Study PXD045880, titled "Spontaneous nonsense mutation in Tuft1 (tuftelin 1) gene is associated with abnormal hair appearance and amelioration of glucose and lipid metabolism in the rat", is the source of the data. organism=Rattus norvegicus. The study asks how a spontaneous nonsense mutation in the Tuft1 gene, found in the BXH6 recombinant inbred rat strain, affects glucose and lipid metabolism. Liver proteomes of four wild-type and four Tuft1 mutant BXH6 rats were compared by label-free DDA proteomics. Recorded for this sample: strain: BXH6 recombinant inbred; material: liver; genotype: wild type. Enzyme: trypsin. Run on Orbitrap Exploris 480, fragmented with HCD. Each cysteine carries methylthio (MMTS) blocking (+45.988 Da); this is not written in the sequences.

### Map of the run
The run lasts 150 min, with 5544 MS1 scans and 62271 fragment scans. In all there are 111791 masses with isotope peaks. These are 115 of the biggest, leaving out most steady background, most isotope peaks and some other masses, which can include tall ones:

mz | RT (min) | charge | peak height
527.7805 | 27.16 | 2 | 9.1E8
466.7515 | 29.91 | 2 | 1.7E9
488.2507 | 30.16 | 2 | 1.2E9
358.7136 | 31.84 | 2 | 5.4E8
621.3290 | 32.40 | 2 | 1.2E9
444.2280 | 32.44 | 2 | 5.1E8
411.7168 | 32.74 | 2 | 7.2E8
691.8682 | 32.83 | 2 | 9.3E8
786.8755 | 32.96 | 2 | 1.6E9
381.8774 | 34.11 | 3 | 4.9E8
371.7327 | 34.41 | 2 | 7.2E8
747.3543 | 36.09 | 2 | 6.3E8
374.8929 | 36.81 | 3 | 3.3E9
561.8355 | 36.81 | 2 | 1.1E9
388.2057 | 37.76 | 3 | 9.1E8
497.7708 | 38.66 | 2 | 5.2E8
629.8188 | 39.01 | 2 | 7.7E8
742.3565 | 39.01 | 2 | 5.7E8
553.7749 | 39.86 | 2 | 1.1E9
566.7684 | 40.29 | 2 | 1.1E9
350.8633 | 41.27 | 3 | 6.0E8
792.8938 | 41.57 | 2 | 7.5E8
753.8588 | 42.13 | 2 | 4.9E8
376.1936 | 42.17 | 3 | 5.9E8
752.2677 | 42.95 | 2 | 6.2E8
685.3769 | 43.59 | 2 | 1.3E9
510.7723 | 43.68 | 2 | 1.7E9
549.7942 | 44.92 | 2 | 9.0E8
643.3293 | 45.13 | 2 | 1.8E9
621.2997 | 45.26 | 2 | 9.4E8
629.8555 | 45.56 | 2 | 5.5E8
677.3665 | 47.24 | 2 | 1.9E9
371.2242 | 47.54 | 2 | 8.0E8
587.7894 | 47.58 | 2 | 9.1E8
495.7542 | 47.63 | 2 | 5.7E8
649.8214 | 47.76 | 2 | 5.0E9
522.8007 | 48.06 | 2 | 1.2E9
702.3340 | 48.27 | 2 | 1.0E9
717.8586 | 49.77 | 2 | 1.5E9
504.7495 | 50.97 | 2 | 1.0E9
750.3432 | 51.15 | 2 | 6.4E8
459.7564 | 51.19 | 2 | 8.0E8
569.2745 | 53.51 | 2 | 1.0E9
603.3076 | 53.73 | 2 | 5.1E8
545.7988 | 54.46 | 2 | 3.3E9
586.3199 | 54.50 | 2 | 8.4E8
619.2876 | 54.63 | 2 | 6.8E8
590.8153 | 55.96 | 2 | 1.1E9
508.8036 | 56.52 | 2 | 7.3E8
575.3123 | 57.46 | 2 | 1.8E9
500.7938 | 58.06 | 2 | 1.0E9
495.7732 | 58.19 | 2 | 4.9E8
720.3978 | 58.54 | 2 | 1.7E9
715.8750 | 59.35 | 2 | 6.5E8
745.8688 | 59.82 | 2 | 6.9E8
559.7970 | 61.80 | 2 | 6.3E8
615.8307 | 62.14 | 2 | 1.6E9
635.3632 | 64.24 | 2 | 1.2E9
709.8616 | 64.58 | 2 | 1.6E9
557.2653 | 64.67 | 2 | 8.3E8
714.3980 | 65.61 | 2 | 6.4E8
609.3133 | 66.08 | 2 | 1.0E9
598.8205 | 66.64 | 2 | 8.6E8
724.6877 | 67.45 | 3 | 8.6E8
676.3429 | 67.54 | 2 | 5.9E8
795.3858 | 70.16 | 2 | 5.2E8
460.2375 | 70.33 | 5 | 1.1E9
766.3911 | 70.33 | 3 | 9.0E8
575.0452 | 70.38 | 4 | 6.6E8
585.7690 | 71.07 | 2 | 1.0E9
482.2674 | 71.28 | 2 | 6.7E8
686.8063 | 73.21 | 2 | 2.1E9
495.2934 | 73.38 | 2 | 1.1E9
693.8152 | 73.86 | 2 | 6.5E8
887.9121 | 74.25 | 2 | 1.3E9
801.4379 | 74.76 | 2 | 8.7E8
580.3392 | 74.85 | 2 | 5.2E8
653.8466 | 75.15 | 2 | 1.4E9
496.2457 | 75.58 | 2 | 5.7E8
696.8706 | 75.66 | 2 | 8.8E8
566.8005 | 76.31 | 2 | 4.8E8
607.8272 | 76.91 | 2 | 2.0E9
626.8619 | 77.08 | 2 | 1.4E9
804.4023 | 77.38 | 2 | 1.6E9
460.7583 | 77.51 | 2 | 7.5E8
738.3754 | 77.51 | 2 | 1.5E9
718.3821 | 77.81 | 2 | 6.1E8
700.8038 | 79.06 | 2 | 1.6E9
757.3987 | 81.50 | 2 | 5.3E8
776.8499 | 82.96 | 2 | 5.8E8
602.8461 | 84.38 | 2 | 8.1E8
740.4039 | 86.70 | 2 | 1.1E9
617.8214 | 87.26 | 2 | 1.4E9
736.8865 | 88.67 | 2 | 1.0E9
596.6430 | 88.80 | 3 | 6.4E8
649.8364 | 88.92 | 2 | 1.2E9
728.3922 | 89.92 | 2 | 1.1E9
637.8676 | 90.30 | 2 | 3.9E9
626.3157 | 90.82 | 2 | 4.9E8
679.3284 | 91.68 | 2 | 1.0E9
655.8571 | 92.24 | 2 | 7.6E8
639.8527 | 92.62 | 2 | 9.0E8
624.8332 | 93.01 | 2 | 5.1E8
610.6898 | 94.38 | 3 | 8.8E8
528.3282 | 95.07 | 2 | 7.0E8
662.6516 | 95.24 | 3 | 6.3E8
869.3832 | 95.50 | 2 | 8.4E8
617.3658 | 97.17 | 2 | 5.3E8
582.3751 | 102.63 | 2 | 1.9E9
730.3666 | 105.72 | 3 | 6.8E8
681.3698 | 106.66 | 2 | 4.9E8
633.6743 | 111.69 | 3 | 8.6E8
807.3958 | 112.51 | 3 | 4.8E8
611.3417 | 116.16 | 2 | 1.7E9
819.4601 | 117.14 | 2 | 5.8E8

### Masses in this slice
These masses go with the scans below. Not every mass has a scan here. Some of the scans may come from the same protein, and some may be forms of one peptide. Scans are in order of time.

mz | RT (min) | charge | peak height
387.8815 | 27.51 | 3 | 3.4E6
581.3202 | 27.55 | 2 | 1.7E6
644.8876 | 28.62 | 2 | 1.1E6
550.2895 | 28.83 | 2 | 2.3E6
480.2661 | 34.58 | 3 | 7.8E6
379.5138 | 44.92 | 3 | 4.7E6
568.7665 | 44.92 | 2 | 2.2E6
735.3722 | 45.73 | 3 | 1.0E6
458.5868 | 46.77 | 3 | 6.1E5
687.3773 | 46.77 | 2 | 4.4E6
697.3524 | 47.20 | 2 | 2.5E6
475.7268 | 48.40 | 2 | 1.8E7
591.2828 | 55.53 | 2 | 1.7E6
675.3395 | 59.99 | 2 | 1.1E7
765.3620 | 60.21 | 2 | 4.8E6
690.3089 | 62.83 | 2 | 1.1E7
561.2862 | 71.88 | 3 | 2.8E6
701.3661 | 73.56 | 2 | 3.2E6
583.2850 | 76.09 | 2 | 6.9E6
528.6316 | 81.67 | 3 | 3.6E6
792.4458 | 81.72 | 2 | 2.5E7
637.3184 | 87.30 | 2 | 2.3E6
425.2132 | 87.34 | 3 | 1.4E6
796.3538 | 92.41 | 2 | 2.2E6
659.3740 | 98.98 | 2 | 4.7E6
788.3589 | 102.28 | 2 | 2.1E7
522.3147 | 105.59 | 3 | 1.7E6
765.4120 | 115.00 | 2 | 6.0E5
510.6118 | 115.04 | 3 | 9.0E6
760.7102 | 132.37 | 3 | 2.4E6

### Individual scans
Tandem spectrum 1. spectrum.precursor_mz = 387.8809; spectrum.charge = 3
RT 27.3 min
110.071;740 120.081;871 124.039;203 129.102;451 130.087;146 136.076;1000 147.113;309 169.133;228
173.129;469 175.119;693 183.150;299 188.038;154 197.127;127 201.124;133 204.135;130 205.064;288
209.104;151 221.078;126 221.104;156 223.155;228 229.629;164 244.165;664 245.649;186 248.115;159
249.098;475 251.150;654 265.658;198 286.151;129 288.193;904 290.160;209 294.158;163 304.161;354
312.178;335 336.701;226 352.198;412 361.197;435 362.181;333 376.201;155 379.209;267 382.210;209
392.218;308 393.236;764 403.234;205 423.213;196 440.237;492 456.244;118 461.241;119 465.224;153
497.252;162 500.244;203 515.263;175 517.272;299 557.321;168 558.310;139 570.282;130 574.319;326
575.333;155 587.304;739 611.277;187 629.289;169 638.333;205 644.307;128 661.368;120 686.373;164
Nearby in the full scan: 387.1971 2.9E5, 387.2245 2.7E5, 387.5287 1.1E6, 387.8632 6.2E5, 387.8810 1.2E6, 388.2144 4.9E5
Peak identities:
175.119	y1 +R
312.178	y2 +H
440.237	y3 +Q
587.304	y4 +F
294.158	y4 2+
686.373	y5 +V
392.218	y6 2+ +P
379.209	b3 +QHL
575.333	b5 +PV
423.213	y3-NH3
570.282	y4-NH3
248.115	b2-H2O
249.098	b2-NH3
361.197	b3-H2O
362.181	b3-NH3
229.629	b4-H2O 2+
557.321	b5-H2O
558.310	b5-NH3
382.210	parent-NH3 3+
110.071	immonium H
120.081	immonium F
Best match: QHLPVFQHR
ID confidence: 0.99
From: Deaminated glutathione amidase (Nit1, Q7TQ94)
Probable co-eluting peptide: HLTYENVER [z=3] - b2 251.150, y2 304.161, b3 352.198, b4 515.263, y4 517.272, b5 644.307

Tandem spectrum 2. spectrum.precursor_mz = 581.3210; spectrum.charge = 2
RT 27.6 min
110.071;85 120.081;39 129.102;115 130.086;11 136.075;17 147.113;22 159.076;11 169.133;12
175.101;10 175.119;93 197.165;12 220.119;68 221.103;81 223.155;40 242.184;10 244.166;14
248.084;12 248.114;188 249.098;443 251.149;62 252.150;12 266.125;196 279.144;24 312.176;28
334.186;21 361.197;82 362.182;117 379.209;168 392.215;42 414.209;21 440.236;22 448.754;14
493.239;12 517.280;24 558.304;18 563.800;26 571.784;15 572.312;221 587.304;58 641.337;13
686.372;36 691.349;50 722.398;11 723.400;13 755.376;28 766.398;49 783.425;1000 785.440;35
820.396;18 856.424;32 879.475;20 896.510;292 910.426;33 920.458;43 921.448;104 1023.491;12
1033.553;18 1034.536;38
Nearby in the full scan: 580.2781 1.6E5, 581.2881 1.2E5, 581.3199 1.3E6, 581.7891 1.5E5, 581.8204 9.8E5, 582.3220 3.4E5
The same neutral mass as scan 1, at another charge and at about the same time. Recurring here: scan 1's b3, y1, y2, y3, y4, y5 and y6 2+.
Peak identities:
175.119	y1 +R
312.176	y2 +H
440.236	y3 +Q
587.304	y4 +F
686.372	y5 +V
783.425	y6 +P
392.215	y6 2+
896.510	y7 +L
448.754	y7 2+
266.125	b2 +QH
379.209	b3 +L
722.398	b6 +PVF
766.398	y6-NH3
879.475	y7-NH3
248.114	b2-H2O
249.098	b2-NH3
361.197	b3-H2O
362.182	b3-NH3
558.304	b5-NH3
572.312	parent-H2O 2+
223.155	internal HL-CO
251.149	internal HL
110.071	immonium H
120.081	immonium F
Best match: QHLPVFQHR
ID confidence: 0.99
From: Deaminated glutathione amidase (Nit1, Q7TQ94)

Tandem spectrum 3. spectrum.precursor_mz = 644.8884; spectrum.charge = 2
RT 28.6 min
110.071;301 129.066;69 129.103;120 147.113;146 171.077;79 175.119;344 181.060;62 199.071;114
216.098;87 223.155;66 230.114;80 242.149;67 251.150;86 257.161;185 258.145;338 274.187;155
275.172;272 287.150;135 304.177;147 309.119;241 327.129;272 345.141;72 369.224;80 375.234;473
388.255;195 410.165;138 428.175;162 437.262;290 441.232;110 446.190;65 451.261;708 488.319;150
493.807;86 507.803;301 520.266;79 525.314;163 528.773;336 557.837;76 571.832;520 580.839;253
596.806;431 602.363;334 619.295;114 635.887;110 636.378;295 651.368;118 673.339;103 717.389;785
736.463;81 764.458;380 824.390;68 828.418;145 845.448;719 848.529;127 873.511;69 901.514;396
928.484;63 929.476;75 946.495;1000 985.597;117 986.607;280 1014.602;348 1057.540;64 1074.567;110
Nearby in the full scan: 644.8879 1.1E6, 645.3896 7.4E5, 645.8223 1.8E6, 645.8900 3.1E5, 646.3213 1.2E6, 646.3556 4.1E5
Peak identities:
147.113	y1 +K
275.172	y2 +Q
388.255	y3 +I
525.314	y4 +H
848.529	y7 +PLL
985.597	y8 +H
304.177	b2 +FR
441.232	b3 +H
651.368	b5 +PL
764.458	b6 +L
901.514	b7 +H
451.261	b7 2+
1014.602	b8 +I
507.803	b8 2+
571.832	b9 2+ +Q
129.103	y1-H2O
257.161	y2-H2O
258.145	y2-NH3
287.150	b2-NH3
736.463	a6
986.607	a8
636.378	parent-NH3 2+
110.071	immonium H
Best match: FRHPLLHIQK
ID confidence: 0.99
From: Endoplasmic reticulum resident protein 44 (Erp44, A6KJF6)
Probable co-eluting peptide: ESQTQDNITVR [z=2] - y1 175.119, y2 274.187, b3 345.141, y3 375.234, b4 446.190, y4 488.319, y5 602.363, y6 717.389, y7 845.448, y8 946.495

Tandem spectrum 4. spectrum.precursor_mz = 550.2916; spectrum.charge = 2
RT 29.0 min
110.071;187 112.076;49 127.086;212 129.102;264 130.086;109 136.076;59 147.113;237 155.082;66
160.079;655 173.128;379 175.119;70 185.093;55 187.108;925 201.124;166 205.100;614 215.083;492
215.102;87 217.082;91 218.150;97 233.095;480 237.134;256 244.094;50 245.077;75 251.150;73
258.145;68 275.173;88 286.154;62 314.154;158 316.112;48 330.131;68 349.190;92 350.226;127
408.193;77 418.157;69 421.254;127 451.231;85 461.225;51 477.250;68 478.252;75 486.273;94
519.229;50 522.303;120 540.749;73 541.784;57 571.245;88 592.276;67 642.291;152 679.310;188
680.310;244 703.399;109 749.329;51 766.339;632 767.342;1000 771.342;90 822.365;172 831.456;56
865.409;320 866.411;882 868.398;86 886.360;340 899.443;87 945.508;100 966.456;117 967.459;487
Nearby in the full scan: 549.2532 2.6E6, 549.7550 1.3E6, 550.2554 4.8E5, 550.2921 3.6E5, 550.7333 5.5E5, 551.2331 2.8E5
Peak identities:
147.113	y1 +K
275.173	y2 +Q
703.399	y6
831.456	y7 +Q
945.508	y8 +N
155.082	b2 +GP
129.102	y1-H2O
130.086	y1-NH3
258.145	y2-NH3
127.086	a2
541.784	parent-NH3 2+
Best match: GPNQTDVLQK
ID confidence: 0.90
From: Interferon-induced protein with tetratricopeptide repeats 3 (Ifit3, A0ABK0M1M6)
Probable co-eluting peptide: DVDEAYM[Oxidation]NK [z=2] - b2 215.102, b3 330.131, y3 408.193, y5 642.291, y7 886.360

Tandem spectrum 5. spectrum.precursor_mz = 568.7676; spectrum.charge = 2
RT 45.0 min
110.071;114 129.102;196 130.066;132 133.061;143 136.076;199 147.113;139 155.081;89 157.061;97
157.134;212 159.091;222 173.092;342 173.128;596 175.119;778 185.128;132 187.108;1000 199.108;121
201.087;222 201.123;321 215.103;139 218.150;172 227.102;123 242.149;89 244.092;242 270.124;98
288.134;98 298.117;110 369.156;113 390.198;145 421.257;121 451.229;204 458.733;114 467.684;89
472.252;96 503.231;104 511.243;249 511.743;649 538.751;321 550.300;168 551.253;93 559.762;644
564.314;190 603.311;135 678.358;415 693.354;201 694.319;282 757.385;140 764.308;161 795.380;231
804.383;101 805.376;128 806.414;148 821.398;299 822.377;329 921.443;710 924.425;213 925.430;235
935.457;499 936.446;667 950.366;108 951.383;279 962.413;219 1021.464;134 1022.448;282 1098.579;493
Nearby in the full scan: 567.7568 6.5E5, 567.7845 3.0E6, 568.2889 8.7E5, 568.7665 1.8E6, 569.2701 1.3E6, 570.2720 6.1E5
Peak identities:
175.119	y1 +R
451.229	y3 +FE
564.314	y4 +L
693.354	y5 +E
936.446	y7 +DQ
201.087	b2 +AE
962.413	b8
804.383	y6-NH3
173.092	a2
559.762	parent-H2O 2+
Best match: AEDQELFER
ID confidence: 0.99
From: Interferon-induced protein with tetratricopeptide repeats 3 (Ifit3, A0ABK0M1M6)

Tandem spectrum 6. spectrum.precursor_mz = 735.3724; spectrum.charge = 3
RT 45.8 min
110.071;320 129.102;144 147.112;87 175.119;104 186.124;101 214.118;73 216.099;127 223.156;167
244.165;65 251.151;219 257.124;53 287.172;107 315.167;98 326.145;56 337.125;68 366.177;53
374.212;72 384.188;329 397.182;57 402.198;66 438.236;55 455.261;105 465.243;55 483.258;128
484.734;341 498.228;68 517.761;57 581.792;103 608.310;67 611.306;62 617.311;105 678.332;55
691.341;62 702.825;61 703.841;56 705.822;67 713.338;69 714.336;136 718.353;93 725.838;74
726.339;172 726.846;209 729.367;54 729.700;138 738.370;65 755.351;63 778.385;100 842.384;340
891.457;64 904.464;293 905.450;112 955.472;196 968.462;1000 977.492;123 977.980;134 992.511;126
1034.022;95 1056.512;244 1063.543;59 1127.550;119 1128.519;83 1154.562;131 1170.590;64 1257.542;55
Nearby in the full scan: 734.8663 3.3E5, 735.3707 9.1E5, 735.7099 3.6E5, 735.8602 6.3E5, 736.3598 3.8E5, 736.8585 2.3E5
Peak identities:
147.112	y1 +K
729.367	y6
1170.590	y10
718.353	y12 2+ +HQ
977.492	y16 2+
1034.022	y17 2+ +L
251.151	b2 +HL
517.761	b8 2+
581.792	b9 2+ +Q
617.311	b10 2+ +A
738.370	b12 2+ +LE
129.102	y1-H2O
968.462	y16-H2O 2+
608.310	b10-H2O 2+
223.156	a2
729.700	parent-NH3 3+
315.167	internal ISN
110.071	immonium H
Best match: HLLYQNHQQALEMISNHK
ID confidence: 0.90
From: Secernin 3 (Scrn3, A0A0G2K189)

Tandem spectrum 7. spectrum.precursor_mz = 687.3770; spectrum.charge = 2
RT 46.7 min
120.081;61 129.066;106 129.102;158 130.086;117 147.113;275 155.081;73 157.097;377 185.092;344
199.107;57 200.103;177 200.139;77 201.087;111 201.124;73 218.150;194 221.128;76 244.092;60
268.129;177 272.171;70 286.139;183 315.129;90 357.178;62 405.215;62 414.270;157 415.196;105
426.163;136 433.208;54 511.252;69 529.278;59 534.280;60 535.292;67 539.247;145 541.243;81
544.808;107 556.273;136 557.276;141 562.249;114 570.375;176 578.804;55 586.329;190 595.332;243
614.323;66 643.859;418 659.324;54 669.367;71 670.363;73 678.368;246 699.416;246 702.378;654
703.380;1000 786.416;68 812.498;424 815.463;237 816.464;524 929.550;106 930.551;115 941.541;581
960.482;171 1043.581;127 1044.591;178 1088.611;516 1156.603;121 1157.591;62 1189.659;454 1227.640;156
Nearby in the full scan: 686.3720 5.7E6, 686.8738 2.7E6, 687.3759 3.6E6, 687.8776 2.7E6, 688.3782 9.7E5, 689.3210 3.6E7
Peak identities:
147.113	y1 +K
218.150	y2 +A
414.270	y4 +PV
570.375	y5 +R
699.416	y6 +E
812.498	y7 +L
941.541	y8 +E
1088.611	y9 +F
544.808	y9 2+
1189.659	y10 +T
595.332	y10 2+
643.859	y11 2+ +P
185.092	b2 +SP
286.139	b3 +T
433.208	b4 +F
562.249	b5 +E
960.482	b8 +LER
1156.603	b10 +PV
578.804	b10 2+
1227.640	b11 +A
614.323	b11 2+
129.102	y1-H2O
130.086	y1-NH3
200.139	y2-H2O
201.124	y2-NH3
586.329	y10-H2O 2+
268.129	b3-H2O
415.196	b4-H2O
157.097	a2
405.215	a4
678.368	parent-H2O 2+
199.107	internal PT
120.081	immonium F
Best match: SPTFELERPVAK
ID confidence: 0.99
From: Secernin 3 (Scrn3, A0A0G2K189)

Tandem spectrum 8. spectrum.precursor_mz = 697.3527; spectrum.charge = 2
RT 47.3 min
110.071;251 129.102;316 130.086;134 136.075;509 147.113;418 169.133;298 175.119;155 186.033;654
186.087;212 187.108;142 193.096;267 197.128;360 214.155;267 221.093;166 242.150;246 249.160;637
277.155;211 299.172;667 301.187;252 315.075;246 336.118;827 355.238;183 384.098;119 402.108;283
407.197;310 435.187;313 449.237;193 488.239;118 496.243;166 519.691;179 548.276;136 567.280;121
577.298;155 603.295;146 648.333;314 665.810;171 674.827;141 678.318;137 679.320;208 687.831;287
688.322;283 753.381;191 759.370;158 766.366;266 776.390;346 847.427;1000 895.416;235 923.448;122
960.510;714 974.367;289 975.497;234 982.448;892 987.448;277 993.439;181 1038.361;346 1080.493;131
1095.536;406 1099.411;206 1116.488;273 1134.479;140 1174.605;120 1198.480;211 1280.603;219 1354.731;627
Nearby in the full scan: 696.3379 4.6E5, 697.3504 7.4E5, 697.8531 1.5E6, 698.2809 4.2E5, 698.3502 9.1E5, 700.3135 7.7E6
Peak identities:
147.113	y1 +K
496.243	y4 +YAD
567.280	y5 +A
766.366	y7 +AQ
895.416	y8 +E
982.448	y9 +S
1095.536	y10 +L
548.276	y10 2+
1280.603	y12 +GQ
299.172	b3 +IGQ
129.102	y1-H2O
130.086	y1-NH3
678.318	y6-NH3
603.295	y11-H2O 2+
136.075	immonium Y
Best match: IGQLSEAQAYADK
ID confidence: 0.99
From: Interferon-induced protein with tetratricopeptide repeats 3 (Ifit3, A0ABK0M1M6)
Probable co-eluting peptide: GYDVIAQAQSGTGK [z=2] - b2 221.093, b3 336.118, b4 435.187, y5 449.237, y6 577.298, y7 648.333, y8 776.390, y9 847.427, y10 960.510, y12 1174.605

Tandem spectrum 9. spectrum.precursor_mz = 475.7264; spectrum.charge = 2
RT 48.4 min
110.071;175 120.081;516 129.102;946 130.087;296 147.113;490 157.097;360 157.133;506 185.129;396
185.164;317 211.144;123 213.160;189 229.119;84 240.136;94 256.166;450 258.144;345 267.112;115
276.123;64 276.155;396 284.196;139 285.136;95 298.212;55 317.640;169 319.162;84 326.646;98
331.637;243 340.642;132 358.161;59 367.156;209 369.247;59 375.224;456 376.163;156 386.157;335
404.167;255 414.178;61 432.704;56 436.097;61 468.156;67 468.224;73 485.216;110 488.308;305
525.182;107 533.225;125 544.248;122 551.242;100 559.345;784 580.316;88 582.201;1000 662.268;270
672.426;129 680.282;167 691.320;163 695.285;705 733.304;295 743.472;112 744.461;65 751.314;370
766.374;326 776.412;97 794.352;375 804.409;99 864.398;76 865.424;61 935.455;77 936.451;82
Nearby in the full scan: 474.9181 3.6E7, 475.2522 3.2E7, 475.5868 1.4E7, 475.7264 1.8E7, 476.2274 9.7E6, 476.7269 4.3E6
Peak identities:
147.113	y1 +K
319.162	y3 +GD
468.156	y4 +C
525.182	y5 +G
582.201	y6 +G
695.285	y7 +L
794.352	y8 +V
157.097	b2 +GV
256.166	b3 +V
369.247	b4 +L
130.087	y1-NH3
129.102	a2
Best match: GVVLGGCGDK
ID confidence: 0.99
From: 4-aminobutyrate aminotransferase, mitochondrial (Abat, P50554)
Probable co-eluting peptide: EHHFEAIALVEK [z=3] - y2 276.155, y3 375.224, b3 404.167, y4 488.308, y5 559.345, y6 672.426, b5 680.282, b6 751.314, b7 864.398

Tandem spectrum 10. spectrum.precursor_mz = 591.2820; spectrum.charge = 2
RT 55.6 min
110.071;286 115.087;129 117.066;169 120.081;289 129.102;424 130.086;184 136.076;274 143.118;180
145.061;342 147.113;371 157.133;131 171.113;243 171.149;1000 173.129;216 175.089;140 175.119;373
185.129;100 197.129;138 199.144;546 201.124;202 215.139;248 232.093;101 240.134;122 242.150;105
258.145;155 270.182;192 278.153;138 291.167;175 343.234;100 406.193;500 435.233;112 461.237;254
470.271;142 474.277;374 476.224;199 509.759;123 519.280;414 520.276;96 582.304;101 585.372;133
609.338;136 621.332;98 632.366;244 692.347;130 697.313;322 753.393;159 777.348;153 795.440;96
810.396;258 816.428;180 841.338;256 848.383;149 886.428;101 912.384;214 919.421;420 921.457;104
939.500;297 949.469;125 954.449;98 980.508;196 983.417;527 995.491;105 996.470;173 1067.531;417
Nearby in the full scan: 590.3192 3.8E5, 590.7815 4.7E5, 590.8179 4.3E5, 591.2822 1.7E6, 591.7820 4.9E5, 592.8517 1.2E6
Peak identities:
147.113	y1 +K
278.153	y2 +M
474.277	y4 +PV
692.347	y6 +AM[Oxidation]
841.338	y7 +C
912.384	y8 +A
983.417	y9 +A
199.144	b2 +VV
270.182	b3 +A
129.102	y1-H2O
130.086	y1-NH3
777.348	y7-CH4SO
848.383	y8-CH4SO
919.421	y9-CH4SO
171.149	a2
242.150	internal VAA
Best match: VVAACAM[Oxidation]PVMK
ID confidence: 0.99
From: NADH-ubiquinone oxidoreductase 75 kDa subunit, mitochondrial (Ndufs1, Q66HF1)
Probable co-eluting peptide: ISGLIYEETR [z=2] - y1 175.119, b2 201.124, b3 258.145, y5 697.313, y6 810.396, y8 980.508, y9 1067.531

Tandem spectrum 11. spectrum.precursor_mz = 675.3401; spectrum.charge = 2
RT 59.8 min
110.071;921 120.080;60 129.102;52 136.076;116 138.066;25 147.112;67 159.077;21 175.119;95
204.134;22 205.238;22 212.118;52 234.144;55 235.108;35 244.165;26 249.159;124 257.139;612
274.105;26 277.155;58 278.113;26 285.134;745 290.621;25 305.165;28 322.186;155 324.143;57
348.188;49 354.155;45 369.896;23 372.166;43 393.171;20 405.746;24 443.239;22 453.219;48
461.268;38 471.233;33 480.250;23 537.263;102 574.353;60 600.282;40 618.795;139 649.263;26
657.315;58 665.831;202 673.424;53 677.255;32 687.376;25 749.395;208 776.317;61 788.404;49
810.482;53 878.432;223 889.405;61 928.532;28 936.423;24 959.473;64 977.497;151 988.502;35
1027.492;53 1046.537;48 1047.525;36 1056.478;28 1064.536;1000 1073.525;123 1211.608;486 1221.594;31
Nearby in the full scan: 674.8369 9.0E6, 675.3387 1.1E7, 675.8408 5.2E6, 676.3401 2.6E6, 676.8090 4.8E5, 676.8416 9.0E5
Peak identities:
147.112	y1 +K
234.144	y2 +S
348.188	y3 +N
461.268	y4 +L
574.353	y5 +L
673.424	y6 +V
810.482	y7 +H
405.746	y7 2+
959.473	y8 +C
480.250	y8 2+
1073.525	y9 +N
537.263	y9 2+
618.795	y10 2+ +Y
277.155	b2 +IY
677.255	b5 +NCH
776.317	b6 +V
889.405	b7 +L
129.102	y1-H2O
471.233	y8-H2O 2+
249.159	a2
110.071	immonium H
136.076	immonium Y
Best match: IYNCHVLLNSK
ID confidence: 0.99
From: Deaminated glutathione amidase (Nit1, Q7TQ94)
Probable co-eluting peptide: HFSVEGQLEFR [z=2] - y1 175.119, b2 285.134, y2 322.186, b3 372.166, y6 749.395, y7 878.432, y8 977.497, y9 1064.536, y10 1211.608

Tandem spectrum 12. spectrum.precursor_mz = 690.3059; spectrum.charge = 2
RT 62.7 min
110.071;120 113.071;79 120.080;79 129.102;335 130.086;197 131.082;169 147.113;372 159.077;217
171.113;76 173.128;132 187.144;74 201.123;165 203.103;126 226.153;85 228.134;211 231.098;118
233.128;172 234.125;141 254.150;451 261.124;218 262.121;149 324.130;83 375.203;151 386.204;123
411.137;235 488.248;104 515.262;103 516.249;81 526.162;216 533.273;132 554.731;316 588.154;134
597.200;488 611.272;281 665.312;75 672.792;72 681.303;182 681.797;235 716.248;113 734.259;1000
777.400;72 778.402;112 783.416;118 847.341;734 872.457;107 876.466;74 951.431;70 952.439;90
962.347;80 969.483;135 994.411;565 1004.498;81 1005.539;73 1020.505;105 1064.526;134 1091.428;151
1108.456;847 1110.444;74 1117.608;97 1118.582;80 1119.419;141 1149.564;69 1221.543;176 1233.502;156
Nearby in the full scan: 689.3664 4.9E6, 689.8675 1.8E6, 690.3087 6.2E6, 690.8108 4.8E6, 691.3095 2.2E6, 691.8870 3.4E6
Peak identities:
147.113	y1 +K
411.137	y3 +CD
526.162	y4 +D
597.200	y5 +A
734.259	y6 +H
847.341	y7 +L
994.411	y8 +F
1108.456	y9 +N
554.731	y9 2+
1221.543	y10 +I
611.272	y10 2+
159.077	b2 +GT
386.204	b4 +IN
533.273	b5 +F
783.416	b7 +LH
969.483	b9 +AD
1233.502	b11 +CD
129.102	y1-H2O
130.086	y1-NH3
716.248	y6-H2O
1091.428	y9-NH3
254.150	b3-H2O
515.262	b5-H2O
516.249	b5-NH3
131.082	a2
681.303	parent-H2O 2+
681.797	parent-NH3 2+
228.134	internal IN
234.125	internal NF-CO
262.121	internal NF
324.130	internal HAD
375.203	internal INF
110.071	immonium H
120.080	immonium F
Best match: GTINFLHADCDK
ID confidence: 0.99
From: Endoplasmic reticulum resident protein 44 (Erp44, A6KJF6)

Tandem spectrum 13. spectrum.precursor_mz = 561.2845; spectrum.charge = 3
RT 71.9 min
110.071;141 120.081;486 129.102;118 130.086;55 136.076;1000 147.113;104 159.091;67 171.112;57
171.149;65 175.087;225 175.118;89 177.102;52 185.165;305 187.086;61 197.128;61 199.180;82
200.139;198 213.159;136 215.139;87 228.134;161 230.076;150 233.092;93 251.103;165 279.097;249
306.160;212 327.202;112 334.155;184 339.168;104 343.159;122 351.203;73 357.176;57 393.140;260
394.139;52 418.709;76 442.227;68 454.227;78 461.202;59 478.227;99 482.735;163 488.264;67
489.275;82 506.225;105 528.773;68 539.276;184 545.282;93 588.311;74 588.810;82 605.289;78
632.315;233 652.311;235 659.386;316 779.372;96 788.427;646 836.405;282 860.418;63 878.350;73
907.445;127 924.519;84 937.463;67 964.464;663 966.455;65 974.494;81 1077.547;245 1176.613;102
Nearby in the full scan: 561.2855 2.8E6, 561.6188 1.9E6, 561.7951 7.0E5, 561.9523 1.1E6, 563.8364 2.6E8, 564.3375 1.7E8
Peak identities:
147.113	y1 +K
351.203	y3 +GF
488.264	y4 +H
545.282	y5 +G
632.315	y6 +S
836.405	y8 +GF
418.709	y8 2+
907.445	y9 +A
454.227	y9 2+
964.464	y10 +G
482.735	y10 2+
1077.547	y11 +I
539.276	y11 2+
1176.613	y12 +V
588.810	y12 2+
279.097	b2 +YD
393.140	b3 +N
506.225	b4 +I
605.289	b5 +V
129.102	y1-H2O
130.086	y1-NH3
251.103	a2
478.227	a4
171.112	internal IG
185.165	internal IV-CO
200.139	internal NI-CO
213.159	internal IV
228.134	internal NI
230.076	internal DN
327.202	internal NIV
343.159	internal DNI
442.227	internal DNIV
110.071	immonium H
120.081	immonium F
136.076	immonium Y
Best match: YDNIVIGAGFSGHGFK
ID confidence: 0.99
From: Pipecolic acid and sarcosine oxidase (Pipox, F7EUG0)

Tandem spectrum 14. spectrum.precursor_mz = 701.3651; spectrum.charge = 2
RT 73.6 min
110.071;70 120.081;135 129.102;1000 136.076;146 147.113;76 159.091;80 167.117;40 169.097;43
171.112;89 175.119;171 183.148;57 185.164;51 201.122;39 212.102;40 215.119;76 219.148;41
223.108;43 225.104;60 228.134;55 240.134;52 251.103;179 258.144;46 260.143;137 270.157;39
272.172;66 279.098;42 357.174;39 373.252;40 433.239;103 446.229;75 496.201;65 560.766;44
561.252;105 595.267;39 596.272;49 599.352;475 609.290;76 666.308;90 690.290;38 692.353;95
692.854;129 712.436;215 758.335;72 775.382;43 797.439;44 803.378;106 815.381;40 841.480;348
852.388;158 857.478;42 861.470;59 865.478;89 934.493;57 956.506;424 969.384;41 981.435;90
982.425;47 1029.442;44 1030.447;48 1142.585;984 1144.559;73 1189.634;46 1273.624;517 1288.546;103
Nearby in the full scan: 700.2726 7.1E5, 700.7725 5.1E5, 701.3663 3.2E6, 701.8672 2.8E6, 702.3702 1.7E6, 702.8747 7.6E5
Peak identities:
175.119	y1 +R
373.252	y3 +VV
599.352	y5 +PE
712.436	y6 +L
841.480	y7 +E
956.506	y8 +D
1142.585	y9 +W
1273.624	y10 +M
260.143	b2 +KM
446.229	b3 +W
561.252	b4 +D
690.290	b5 +E
803.378	b6 +L
775.382	a6
692.353	parent-H2O 2+
692.854	parent-NH3 2+
159.091	immonium W
Best match: KMWDELPEVVR
ID confidence: 0.99
From: D-beta-hydroxybutyrate dehydrogenase, mitochondrial (Bdh1, P29147)

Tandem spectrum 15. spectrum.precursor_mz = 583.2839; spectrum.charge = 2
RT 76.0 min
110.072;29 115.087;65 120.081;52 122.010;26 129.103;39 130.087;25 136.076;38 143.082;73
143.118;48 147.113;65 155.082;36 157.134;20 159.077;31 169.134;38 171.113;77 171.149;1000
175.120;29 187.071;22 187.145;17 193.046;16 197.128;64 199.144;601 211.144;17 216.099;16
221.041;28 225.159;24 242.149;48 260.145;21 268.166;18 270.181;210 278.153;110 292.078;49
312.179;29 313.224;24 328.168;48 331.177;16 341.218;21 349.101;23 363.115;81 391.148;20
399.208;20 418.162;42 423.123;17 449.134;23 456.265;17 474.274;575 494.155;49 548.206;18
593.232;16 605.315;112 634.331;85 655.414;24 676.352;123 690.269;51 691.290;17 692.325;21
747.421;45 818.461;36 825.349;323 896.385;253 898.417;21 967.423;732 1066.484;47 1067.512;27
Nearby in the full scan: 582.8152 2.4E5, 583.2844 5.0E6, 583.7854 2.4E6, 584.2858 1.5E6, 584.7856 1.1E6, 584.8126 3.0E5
Relative to scan 10, this peptide measures about 16.00 Da lighter. Shared peaks include scan 10's b2, b3, y1, y2 and y4. Shifted by that mass: that scan's y6 to 676.352, y7 to 825.349, y8 to 896.385, y9 to 967.423.
Peak identities:
147.113	y1 +K
278.153	y2 +M
474.274	y4 +PV
605.315	y5 +M
676.352	y6 +A
825.349	y7 +C
896.385	y8 +A
967.423	y9 +A
1066.484	y10 +V
199.144	b2 +VV
270.181	b3 +A
341.218	b4 +A
129.103	y1-H2O
130.087	y1-NH3
260.145	y2-H2O
456.265	y4-H2O
171.149	a2
313.224	a4
115.087	internal AA-CO
143.082	internal AA
143.118	internal VA-CO
169.134	internal PV-CO
171.113	internal VA
193.046	internal AC-CO
197.128	internal PV
221.041	internal AC
242.149	internal VAA
292.078	internal AAC
328.168	internal MPV
363.115	internal AACA
391.148	internal VAAC
399.208	internal AMPV
449.134	internal CAMP
Best match: VVAACAMPVMK
ID confidence: 0.99
From: NADH-ubiquinone oxidoreductase 75 kDa subunit, mitochondrial (Ndufs1, Q66HF1)

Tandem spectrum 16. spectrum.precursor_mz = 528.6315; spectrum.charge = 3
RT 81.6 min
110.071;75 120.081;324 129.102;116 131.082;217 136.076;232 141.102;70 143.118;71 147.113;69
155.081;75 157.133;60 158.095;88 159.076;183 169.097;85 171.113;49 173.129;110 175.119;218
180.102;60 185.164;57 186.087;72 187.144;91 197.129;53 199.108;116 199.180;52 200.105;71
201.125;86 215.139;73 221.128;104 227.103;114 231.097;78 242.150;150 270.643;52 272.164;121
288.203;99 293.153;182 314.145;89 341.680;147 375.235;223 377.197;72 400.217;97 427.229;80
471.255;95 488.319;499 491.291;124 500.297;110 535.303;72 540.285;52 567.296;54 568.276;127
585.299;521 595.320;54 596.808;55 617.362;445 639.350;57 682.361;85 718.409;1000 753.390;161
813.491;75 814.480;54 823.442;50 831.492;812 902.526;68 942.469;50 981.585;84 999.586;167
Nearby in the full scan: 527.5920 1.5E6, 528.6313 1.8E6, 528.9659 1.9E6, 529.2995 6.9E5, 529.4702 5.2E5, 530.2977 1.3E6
Peak identities:
175.119	y1 +R
288.203	y2 +L
375.235	y3 +S
488.319	y4 +L
617.362	y5 +E
718.409	y6 +T
831.492	y7 +L
902.526	y8 +A
999.586	y9 +P
500.297	y9 2+
159.076	b2 +SA
272.164	b3 +I
400.217	b4 +Q
471.255	b5 +A
585.299	b6 +N
753.390	b8 +PA
813.491	y7-H2O
491.291	y9-H2O 2+
568.276	b6-NH3
131.082	a2
141.102	internal PA-CO
169.097	internal PA
173.129	internal LS-CO
186.087	internal AN
187.144	internal LT-CO
197.129	internal LT-H2O
200.105	internal QA
201.125	internal LS
215.139	internal LT
231.097	internal TE
242.150	internal IQ
314.145	internal QAN
427.229	internal IQAN
Best match: SAIQANPALTELSLR
ID confidence: 0.99
From: Ribonuclease inhibitor (Rnh1, P29315)

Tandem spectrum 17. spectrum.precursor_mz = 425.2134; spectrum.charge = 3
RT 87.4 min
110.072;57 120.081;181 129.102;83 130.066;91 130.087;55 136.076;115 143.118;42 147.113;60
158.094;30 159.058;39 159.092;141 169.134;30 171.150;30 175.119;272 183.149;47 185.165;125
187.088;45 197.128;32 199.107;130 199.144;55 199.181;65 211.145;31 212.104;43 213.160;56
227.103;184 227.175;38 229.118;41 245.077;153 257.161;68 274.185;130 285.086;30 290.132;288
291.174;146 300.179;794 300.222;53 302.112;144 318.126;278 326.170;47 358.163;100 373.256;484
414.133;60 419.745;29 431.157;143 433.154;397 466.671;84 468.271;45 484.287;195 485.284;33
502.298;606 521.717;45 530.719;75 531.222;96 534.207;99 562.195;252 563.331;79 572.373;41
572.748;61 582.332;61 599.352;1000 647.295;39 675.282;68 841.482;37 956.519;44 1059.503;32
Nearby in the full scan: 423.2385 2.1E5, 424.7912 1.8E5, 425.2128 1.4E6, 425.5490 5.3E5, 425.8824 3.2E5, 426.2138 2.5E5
Against scan 14, the neutral mass is about 128.10 Da lighter. Recurring here: that scan's y1, y3, y5 and y7. Moved by the same mass: that scan's b3 to 318.126 (b2 here), b4 to 433.154 (b3 here), b5 to 562.195 (b4 here), b6 to 675.282 (b5 here).
Peak identities:
175.119	y1 +R
274.185	y2 +V
373.256	y3 +V
502.298	y4 +E
599.352	y5 +P
300.179	y5 2+
841.482	y7 +EL
318.126	b2 +MW
433.154	b3 +D
562.195	b4 +E
675.282	b5 +L
158.094	y1-NH3
257.161	y2-NH3
484.287	y4-H2O
582.332	y5-NH3
291.174	y5-H2O 2+
290.132	a2
171.150	internal VV-CO
183.149	internal LP-CO
199.107	internal PE-CO
199.144	internal VV
211.145	internal LP
227.103	internal PE
229.118	internal EV
245.077	internal DE
302.112	internal WD
326.170	internal PEV
358.163	internal DEL
431.157	internal WDE
159.092	immonium W
Best match: MWDELPEVVR
ID confidence: 0.99
From: D-beta-hydroxybutyrate dehydrogenase, mitochondrial (Bdh1, P29147)

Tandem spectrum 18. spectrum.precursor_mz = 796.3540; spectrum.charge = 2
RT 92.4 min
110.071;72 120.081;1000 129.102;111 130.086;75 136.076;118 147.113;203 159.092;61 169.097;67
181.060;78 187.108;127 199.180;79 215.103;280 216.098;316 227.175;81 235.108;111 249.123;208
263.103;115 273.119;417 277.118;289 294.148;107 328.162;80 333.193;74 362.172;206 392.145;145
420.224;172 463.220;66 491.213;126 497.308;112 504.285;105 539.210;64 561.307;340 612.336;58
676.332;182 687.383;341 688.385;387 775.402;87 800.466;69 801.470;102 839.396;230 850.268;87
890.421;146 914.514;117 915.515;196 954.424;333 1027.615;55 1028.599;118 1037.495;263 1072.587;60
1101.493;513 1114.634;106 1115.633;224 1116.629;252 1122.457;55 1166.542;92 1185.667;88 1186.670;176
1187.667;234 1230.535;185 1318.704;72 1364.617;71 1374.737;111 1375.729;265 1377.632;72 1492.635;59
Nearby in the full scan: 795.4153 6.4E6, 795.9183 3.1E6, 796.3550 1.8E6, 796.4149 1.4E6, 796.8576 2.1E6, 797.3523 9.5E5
Peak identities:
147.113	y1 +K
294.148	y2 +M[Oxidation]
504.285	y4 +PL
561.307	y5 +G
676.332	y6 +D
839.396	y7 +Y
954.424	y8 +D
1101.493	y9 +F
1230.535	y10 +E
1492.635	y12 +DF
215.103	b2 +VD
362.172	b3 +F
491.213	b4 +E
129.102	y1-H2O
130.086	y1-NH3
277.118	y2-NH3
497.308	y5-CH4SO
612.336	y6-CH4SO
775.402	y7-CH4SO
890.421	y8-CH4SO
1037.495	y9-CH4SO
1166.542	y10-CH4SO
187.108	a2
463.220	a4
235.108	internal DF-CO
263.103	internal DF
392.145	internal DFE
539.210	internal DFEF
120.081	immonium F
136.076	immonium Y
Best match: VDFEFDYDGPLM[Oxidation]K
ID confidence: 0.99
From: 4-aminobutyrate aminotransferase, mitochondrial (Abat, P50554)

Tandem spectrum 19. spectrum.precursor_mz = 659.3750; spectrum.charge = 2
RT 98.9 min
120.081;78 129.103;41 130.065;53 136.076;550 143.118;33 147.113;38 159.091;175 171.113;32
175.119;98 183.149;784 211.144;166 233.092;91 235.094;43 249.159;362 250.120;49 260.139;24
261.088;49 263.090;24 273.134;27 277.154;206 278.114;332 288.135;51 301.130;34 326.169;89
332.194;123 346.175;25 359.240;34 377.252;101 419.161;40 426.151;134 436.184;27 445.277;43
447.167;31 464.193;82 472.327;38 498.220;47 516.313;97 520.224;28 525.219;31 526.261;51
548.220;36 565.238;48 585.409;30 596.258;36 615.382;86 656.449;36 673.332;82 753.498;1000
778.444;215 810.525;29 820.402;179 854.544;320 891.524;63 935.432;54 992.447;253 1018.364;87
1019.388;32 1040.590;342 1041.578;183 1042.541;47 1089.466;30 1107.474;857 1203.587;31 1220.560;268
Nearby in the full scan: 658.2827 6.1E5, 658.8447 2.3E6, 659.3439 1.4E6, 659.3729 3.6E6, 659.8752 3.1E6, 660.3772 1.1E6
Peak identities:
175.119	y1 +R
359.240	y3 +AL
472.327	y4 +I
585.409	y5 +L
656.449	y6 +A
753.498	y7 +P
377.252	y7 2+
854.544	y8 +T
278.114	b2 +YN
464.193	b3 +W
565.238	b4 +T
261.088	b2-NH3
447.167	b3-NH3
548.220	b4-NH3
250.120	a2
136.076	immonium Y
159.091	immonium W
Best match: YNWTPALIALR
ID confidence: 0.99
From: Aldo-keto reductase family 1, member C1 (Akr1c1, Q3MHS3)

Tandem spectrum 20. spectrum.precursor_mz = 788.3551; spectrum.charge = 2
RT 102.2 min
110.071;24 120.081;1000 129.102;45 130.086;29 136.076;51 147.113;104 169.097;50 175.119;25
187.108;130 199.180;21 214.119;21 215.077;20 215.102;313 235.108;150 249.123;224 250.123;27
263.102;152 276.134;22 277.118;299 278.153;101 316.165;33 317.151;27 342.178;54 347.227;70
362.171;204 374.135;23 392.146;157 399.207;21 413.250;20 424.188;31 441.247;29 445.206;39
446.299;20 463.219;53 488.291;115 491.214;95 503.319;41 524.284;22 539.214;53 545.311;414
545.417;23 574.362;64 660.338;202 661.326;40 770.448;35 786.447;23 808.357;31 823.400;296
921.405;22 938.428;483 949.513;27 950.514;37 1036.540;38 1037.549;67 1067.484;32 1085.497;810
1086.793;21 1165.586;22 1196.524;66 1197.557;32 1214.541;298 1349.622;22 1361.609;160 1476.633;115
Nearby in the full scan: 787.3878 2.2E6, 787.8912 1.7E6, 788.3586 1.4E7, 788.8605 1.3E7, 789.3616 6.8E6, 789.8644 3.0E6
Against scan 18, this peptide measures about 16.00 Da lighter. Shared peaks include that scan's b2, b3, b4 and y1. Shifted by that mass: scan 18's y2 to 278.153, y4 to 488.291, y5 to 545.311, y6 to 660.338, y7 to 823.400.
Peak identities:
147.113	y1 +K
278.153	y2 +M
488.291	y4 +PL
545.311	y5 +G
660.338	y6 +D
823.400	y7 +Y
938.428	y8 +D
1085.497	y9 +F
1214.541	y10 +E
1361.609	y11 +F
1476.633	y12 +D
215.102	b2 +VD
362.171	b3 +F
491.214	b4 +E
129.102	y1-H2O
130.086	y1-NH3
921.405	y8-NH3
1067.484	y9-H2O
1196.524	y10-H2O
187.108	a2
463.219	a4
235.108	internal DF-CO
249.123	internal FE-CO
263.102	internal DF
277.118	internal FE
374.135	internal DFE-H2O
392.146	internal DFE
399.207	internal GPLM
424.188	internal FEF
539.214	internal DFEF
120.081	immonium F
136.076	immonium Y
Best match: VDFEFDYDGPLMK
ID confidence: 0.99
From: 4-aminobutyrate aminotransferase, mitochondrial (Abat, P50554)

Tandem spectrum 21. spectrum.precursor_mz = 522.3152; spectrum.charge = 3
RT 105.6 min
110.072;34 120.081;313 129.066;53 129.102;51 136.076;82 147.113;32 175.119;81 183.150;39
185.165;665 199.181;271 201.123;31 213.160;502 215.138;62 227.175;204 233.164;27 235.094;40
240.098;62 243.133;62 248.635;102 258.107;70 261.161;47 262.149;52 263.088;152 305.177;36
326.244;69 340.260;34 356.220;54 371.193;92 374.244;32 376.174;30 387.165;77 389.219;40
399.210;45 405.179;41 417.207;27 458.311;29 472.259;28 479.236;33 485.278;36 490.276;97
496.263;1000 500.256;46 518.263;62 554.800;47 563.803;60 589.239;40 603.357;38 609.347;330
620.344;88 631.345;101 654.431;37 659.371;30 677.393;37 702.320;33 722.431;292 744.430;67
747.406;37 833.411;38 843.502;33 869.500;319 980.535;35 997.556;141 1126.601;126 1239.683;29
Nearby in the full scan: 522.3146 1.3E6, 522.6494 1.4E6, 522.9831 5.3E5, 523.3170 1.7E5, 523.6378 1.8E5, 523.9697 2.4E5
Peak identities:
175.119	y1 +R
262.149	y2 +S
399.210	y3 +H
496.263	y4 +P
248.635	y4 2+
609.347	y5 +L
305.177	y5 2+
722.431	y6 +L
869.500	y7 +F
997.556	y8 +Q
1126.601	y9 +E
563.803	y9 2+
1239.683	y10 +L
620.344	y10 2+
213.160	b2 +VL
326.244	b3 +L
843.502	b7
479.236	y4-NH3
980.535	y8-NH3
490.276	y8-H2O 2+
554.800	y9-H2O 2+
185.165	a2
199.181	internal LL-CO
215.138	internal LE-CO
227.175	internal LL
233.164	internal FL-CO
240.098	internal EQ-H2O
243.133	internal LE
258.107	internal EQ
261.161	internal FL
340.260	internal LLL
356.220	internal LLE
371.193	internal LEQ
374.244	internal FLL
387.165	internal EQF-H2O
389.219	internal QFL
405.179	internal EQF
518.263	internal LEQF
110.072	immonium H
120.081	immonium F
Best match: VLLLEQFLLPHSR
ID confidence: 0.99
From: Pipecolic acid and sarcosine oxidase (Pipox, F7EUG0)

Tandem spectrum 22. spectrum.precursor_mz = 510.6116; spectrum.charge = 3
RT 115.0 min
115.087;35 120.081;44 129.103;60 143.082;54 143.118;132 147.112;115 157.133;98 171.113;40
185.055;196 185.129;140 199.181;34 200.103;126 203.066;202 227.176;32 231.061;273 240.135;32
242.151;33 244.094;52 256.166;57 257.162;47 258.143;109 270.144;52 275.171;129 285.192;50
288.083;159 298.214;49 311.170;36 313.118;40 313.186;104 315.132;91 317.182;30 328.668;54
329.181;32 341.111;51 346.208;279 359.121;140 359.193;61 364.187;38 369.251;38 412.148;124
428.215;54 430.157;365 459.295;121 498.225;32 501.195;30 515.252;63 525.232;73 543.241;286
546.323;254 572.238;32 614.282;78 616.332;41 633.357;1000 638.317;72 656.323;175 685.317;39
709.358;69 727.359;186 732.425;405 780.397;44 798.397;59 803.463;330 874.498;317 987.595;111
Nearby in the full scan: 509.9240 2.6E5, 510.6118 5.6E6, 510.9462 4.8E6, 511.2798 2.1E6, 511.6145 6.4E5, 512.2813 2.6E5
Peak identities:
147.112	y1 +K
275.171	y2 +Q
346.208	y3 +A
459.295	y4 +I
546.323	y5 +S
633.357	y6 +S
317.182	y6 2+
732.425	y7 +V
803.463	y8 +A
874.498	y9 +A
231.061	b2 +DD
288.083	b3 +G
359.121	b4 +A
430.157	b5 +A
543.241	b6 +I
656.323	b7 +L
727.359	b8 +A
798.397	b9 +A
129.103	y1-H2O
257.162	y2-H2O
258.143	y2-NH3
329.181	y3-NH3
616.332	y6-NH3
341.111	b4-H2O
412.148	b5-H2O
525.232	b6-H2O
638.317	b7-H2O
709.358	b8-H2O
203.066	a2
115.087	internal AA-CO
143.082	internal AA
143.118	internal AV-CO
157.133	internal AI-CO
171.113	internal AV
185.129	internal AI
199.181	internal IL-CO
200.103	internal AQ
227.176	internal IL
242.151	internal AAV
244.094	internal DGA
256.166	internal AAI
298.214	internal AIL
313.186	internal IAQ
315.132	internal DGAA
359.193	internal SSIA
369.251	internal AAIL
Best match: DDGAAILAAVSSIAQK
ID confidence: 0.99
From: NADH-ubiquinone oxidoreductase 75 kDa subunit, mitochondrial (Ndufs1, Q66HF1)

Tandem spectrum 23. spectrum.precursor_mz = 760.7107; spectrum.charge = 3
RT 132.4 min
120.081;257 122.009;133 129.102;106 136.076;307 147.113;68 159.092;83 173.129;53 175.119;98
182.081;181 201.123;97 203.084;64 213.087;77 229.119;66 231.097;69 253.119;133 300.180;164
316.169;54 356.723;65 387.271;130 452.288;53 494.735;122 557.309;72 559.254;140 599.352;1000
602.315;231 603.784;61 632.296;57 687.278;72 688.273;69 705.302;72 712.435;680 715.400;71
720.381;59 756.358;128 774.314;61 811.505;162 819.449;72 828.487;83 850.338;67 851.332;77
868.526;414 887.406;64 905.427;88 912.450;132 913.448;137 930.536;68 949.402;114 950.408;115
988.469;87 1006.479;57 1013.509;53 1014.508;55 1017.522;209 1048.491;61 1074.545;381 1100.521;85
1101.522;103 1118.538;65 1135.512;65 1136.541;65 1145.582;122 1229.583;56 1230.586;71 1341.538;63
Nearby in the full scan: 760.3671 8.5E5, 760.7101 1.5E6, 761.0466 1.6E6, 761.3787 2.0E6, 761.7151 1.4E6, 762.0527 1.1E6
Peak identities:
175.119	y1 +R
387.271	y3 +VL
599.352	y5 +PD
300.180	y5 2+
712.435	y6 +L
356.723	y6 2+
811.505	y7 +V
868.526	y8 +G
1017.522	y9 +C
1074.545	y10 +G
1145.582	y11 +A
201.123	b2 +LS
705.302	b6
905.427	b8 +SL
1006.479	b9 +T
1135.512	b10 +E
887.406	b8-H2O
988.469	b9-H2O
173.129	a2
213.087	internal PD
231.097	internal TE
Best match: LSLQNCSLTEAGCGVLPDVLR
ID confidence: 0.90
From: Ribonuclease inhibitor (Rnh1, P29315)

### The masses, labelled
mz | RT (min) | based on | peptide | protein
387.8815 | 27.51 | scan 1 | QHLPVFQHR | Nit1
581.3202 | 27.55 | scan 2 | QHLPVFQHR | Nit1
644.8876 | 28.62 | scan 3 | FRHPLLHIQK | Erp44
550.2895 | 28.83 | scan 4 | GPNQTDVLQK | Ifit3
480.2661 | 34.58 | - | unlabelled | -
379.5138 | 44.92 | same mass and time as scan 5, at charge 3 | AEDQELFER | Ifit3
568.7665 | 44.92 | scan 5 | AEDQELFER | Ifit3
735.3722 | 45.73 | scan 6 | HLLYQNHQQALEMISNHK | Scrn3
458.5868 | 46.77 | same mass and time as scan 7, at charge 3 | SPTFELERPVAK | Scrn3
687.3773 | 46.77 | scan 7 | SPTFELERPVAK | Scrn3
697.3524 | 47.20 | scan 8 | IGQLSEAQAYADK | Ifit3
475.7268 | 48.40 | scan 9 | GVVLGGCGDK | Abat
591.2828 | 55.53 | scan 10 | VVAACAM[Oxidation]PVMK | Ndufs1
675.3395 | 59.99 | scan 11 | IYNCHVLLNSK | Nit1
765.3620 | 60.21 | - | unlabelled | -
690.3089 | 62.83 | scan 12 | GTINFLHADCDK | Erp44
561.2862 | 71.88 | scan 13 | YDNIVIGAGFSGHGFK | Pipox
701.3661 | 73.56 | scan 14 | KMWDELPEVVR | Bdh1
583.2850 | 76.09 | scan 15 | VVAACAMPVMK | Ndufs1
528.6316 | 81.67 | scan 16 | SAIQANPALTELSLR | Rnh1
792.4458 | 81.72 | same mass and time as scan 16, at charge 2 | SAIQANPALTELSLR | Rnh1
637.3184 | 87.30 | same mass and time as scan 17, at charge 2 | MWDELPEVVR | Bdh1
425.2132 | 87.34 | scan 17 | MWDELPEVVR | Bdh1
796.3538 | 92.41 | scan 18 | VDFEFDYDGPLM[Oxidation]K | Abat
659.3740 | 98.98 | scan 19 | YNWTPALIALR | Akr1c1
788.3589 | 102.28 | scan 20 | VDFEFDYDGPLMK | Abat
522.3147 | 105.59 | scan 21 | VLLLEQFLLPHSR | Pipox
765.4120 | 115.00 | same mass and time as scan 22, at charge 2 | DDGAAILAAVSSIAQK | Ndufs1
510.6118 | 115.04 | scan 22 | DDGAAILAAVSSIAQK | Ndufs1
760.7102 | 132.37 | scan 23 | LSLQNCSLTEAGCGVLPDVLR | Rnh1

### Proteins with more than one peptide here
- Scans 1, 2 and 11: 2 peptides of Deaminated glutathione amidase (Nit1, Q7TQ94). These scans cover residues 143-153 and 307-315 of its 327 residues.
- Scans 3 and 12: 2 peptides of Endoplasmic reticulum resident protein 44 (Erp44, A6KJF6). These scans cover residues 292-313 of its 406 residues.
- Scans 4, 5 and 8: 3 peptides of Interferon-induced protein with tetratricopeptide repeats 3 (Ifit3, A0ABK0M1M6). These scans cover residues 161-173, 291-300 and 410-418 of its 465 residues.
- Scans 6 and 7: 2 peptides of Secernin 3 (Scrn3, A0A0G2K189). These scans cover residues 324-335 and 345-362 of its 418 residues.
- Scans 9, 18 and 20: 2 peptides of 4-aminobutyrate aminotransferase, mitochondrial (Abat, P50554). These scans cover residues 35-47 and 461-470 of its 500 residues.
- Scans 10, 15 and 22: 2 peptides of NADH-ubiquinone oxidoreductase 75 kDa subunit, mitochondrial (Ndufs1, Q66HF1). These scans cover residues 88-98 and 484-499 of its 727 residues.
- Scans 13 and 21: 2 peptides of Pipecolic acid and sarcosine oxidase (Pipox, F7EUG0). These scans cover residues 63-75 and 367-382 of its 420 residues.
- Scans 14 and 17: 2 peptides of D-beta-hydroxybutyrate dehydrogenase, mitochondrial (Bdh1, P29147). These scans cover residues 259-269 of its 343 residues.
- Scans 16 and 23: 2 peptides of Ribonuclease inhibitor (Rnh1, P29315). These scans cover residues 45-59 and 85-105 of its 456 residues.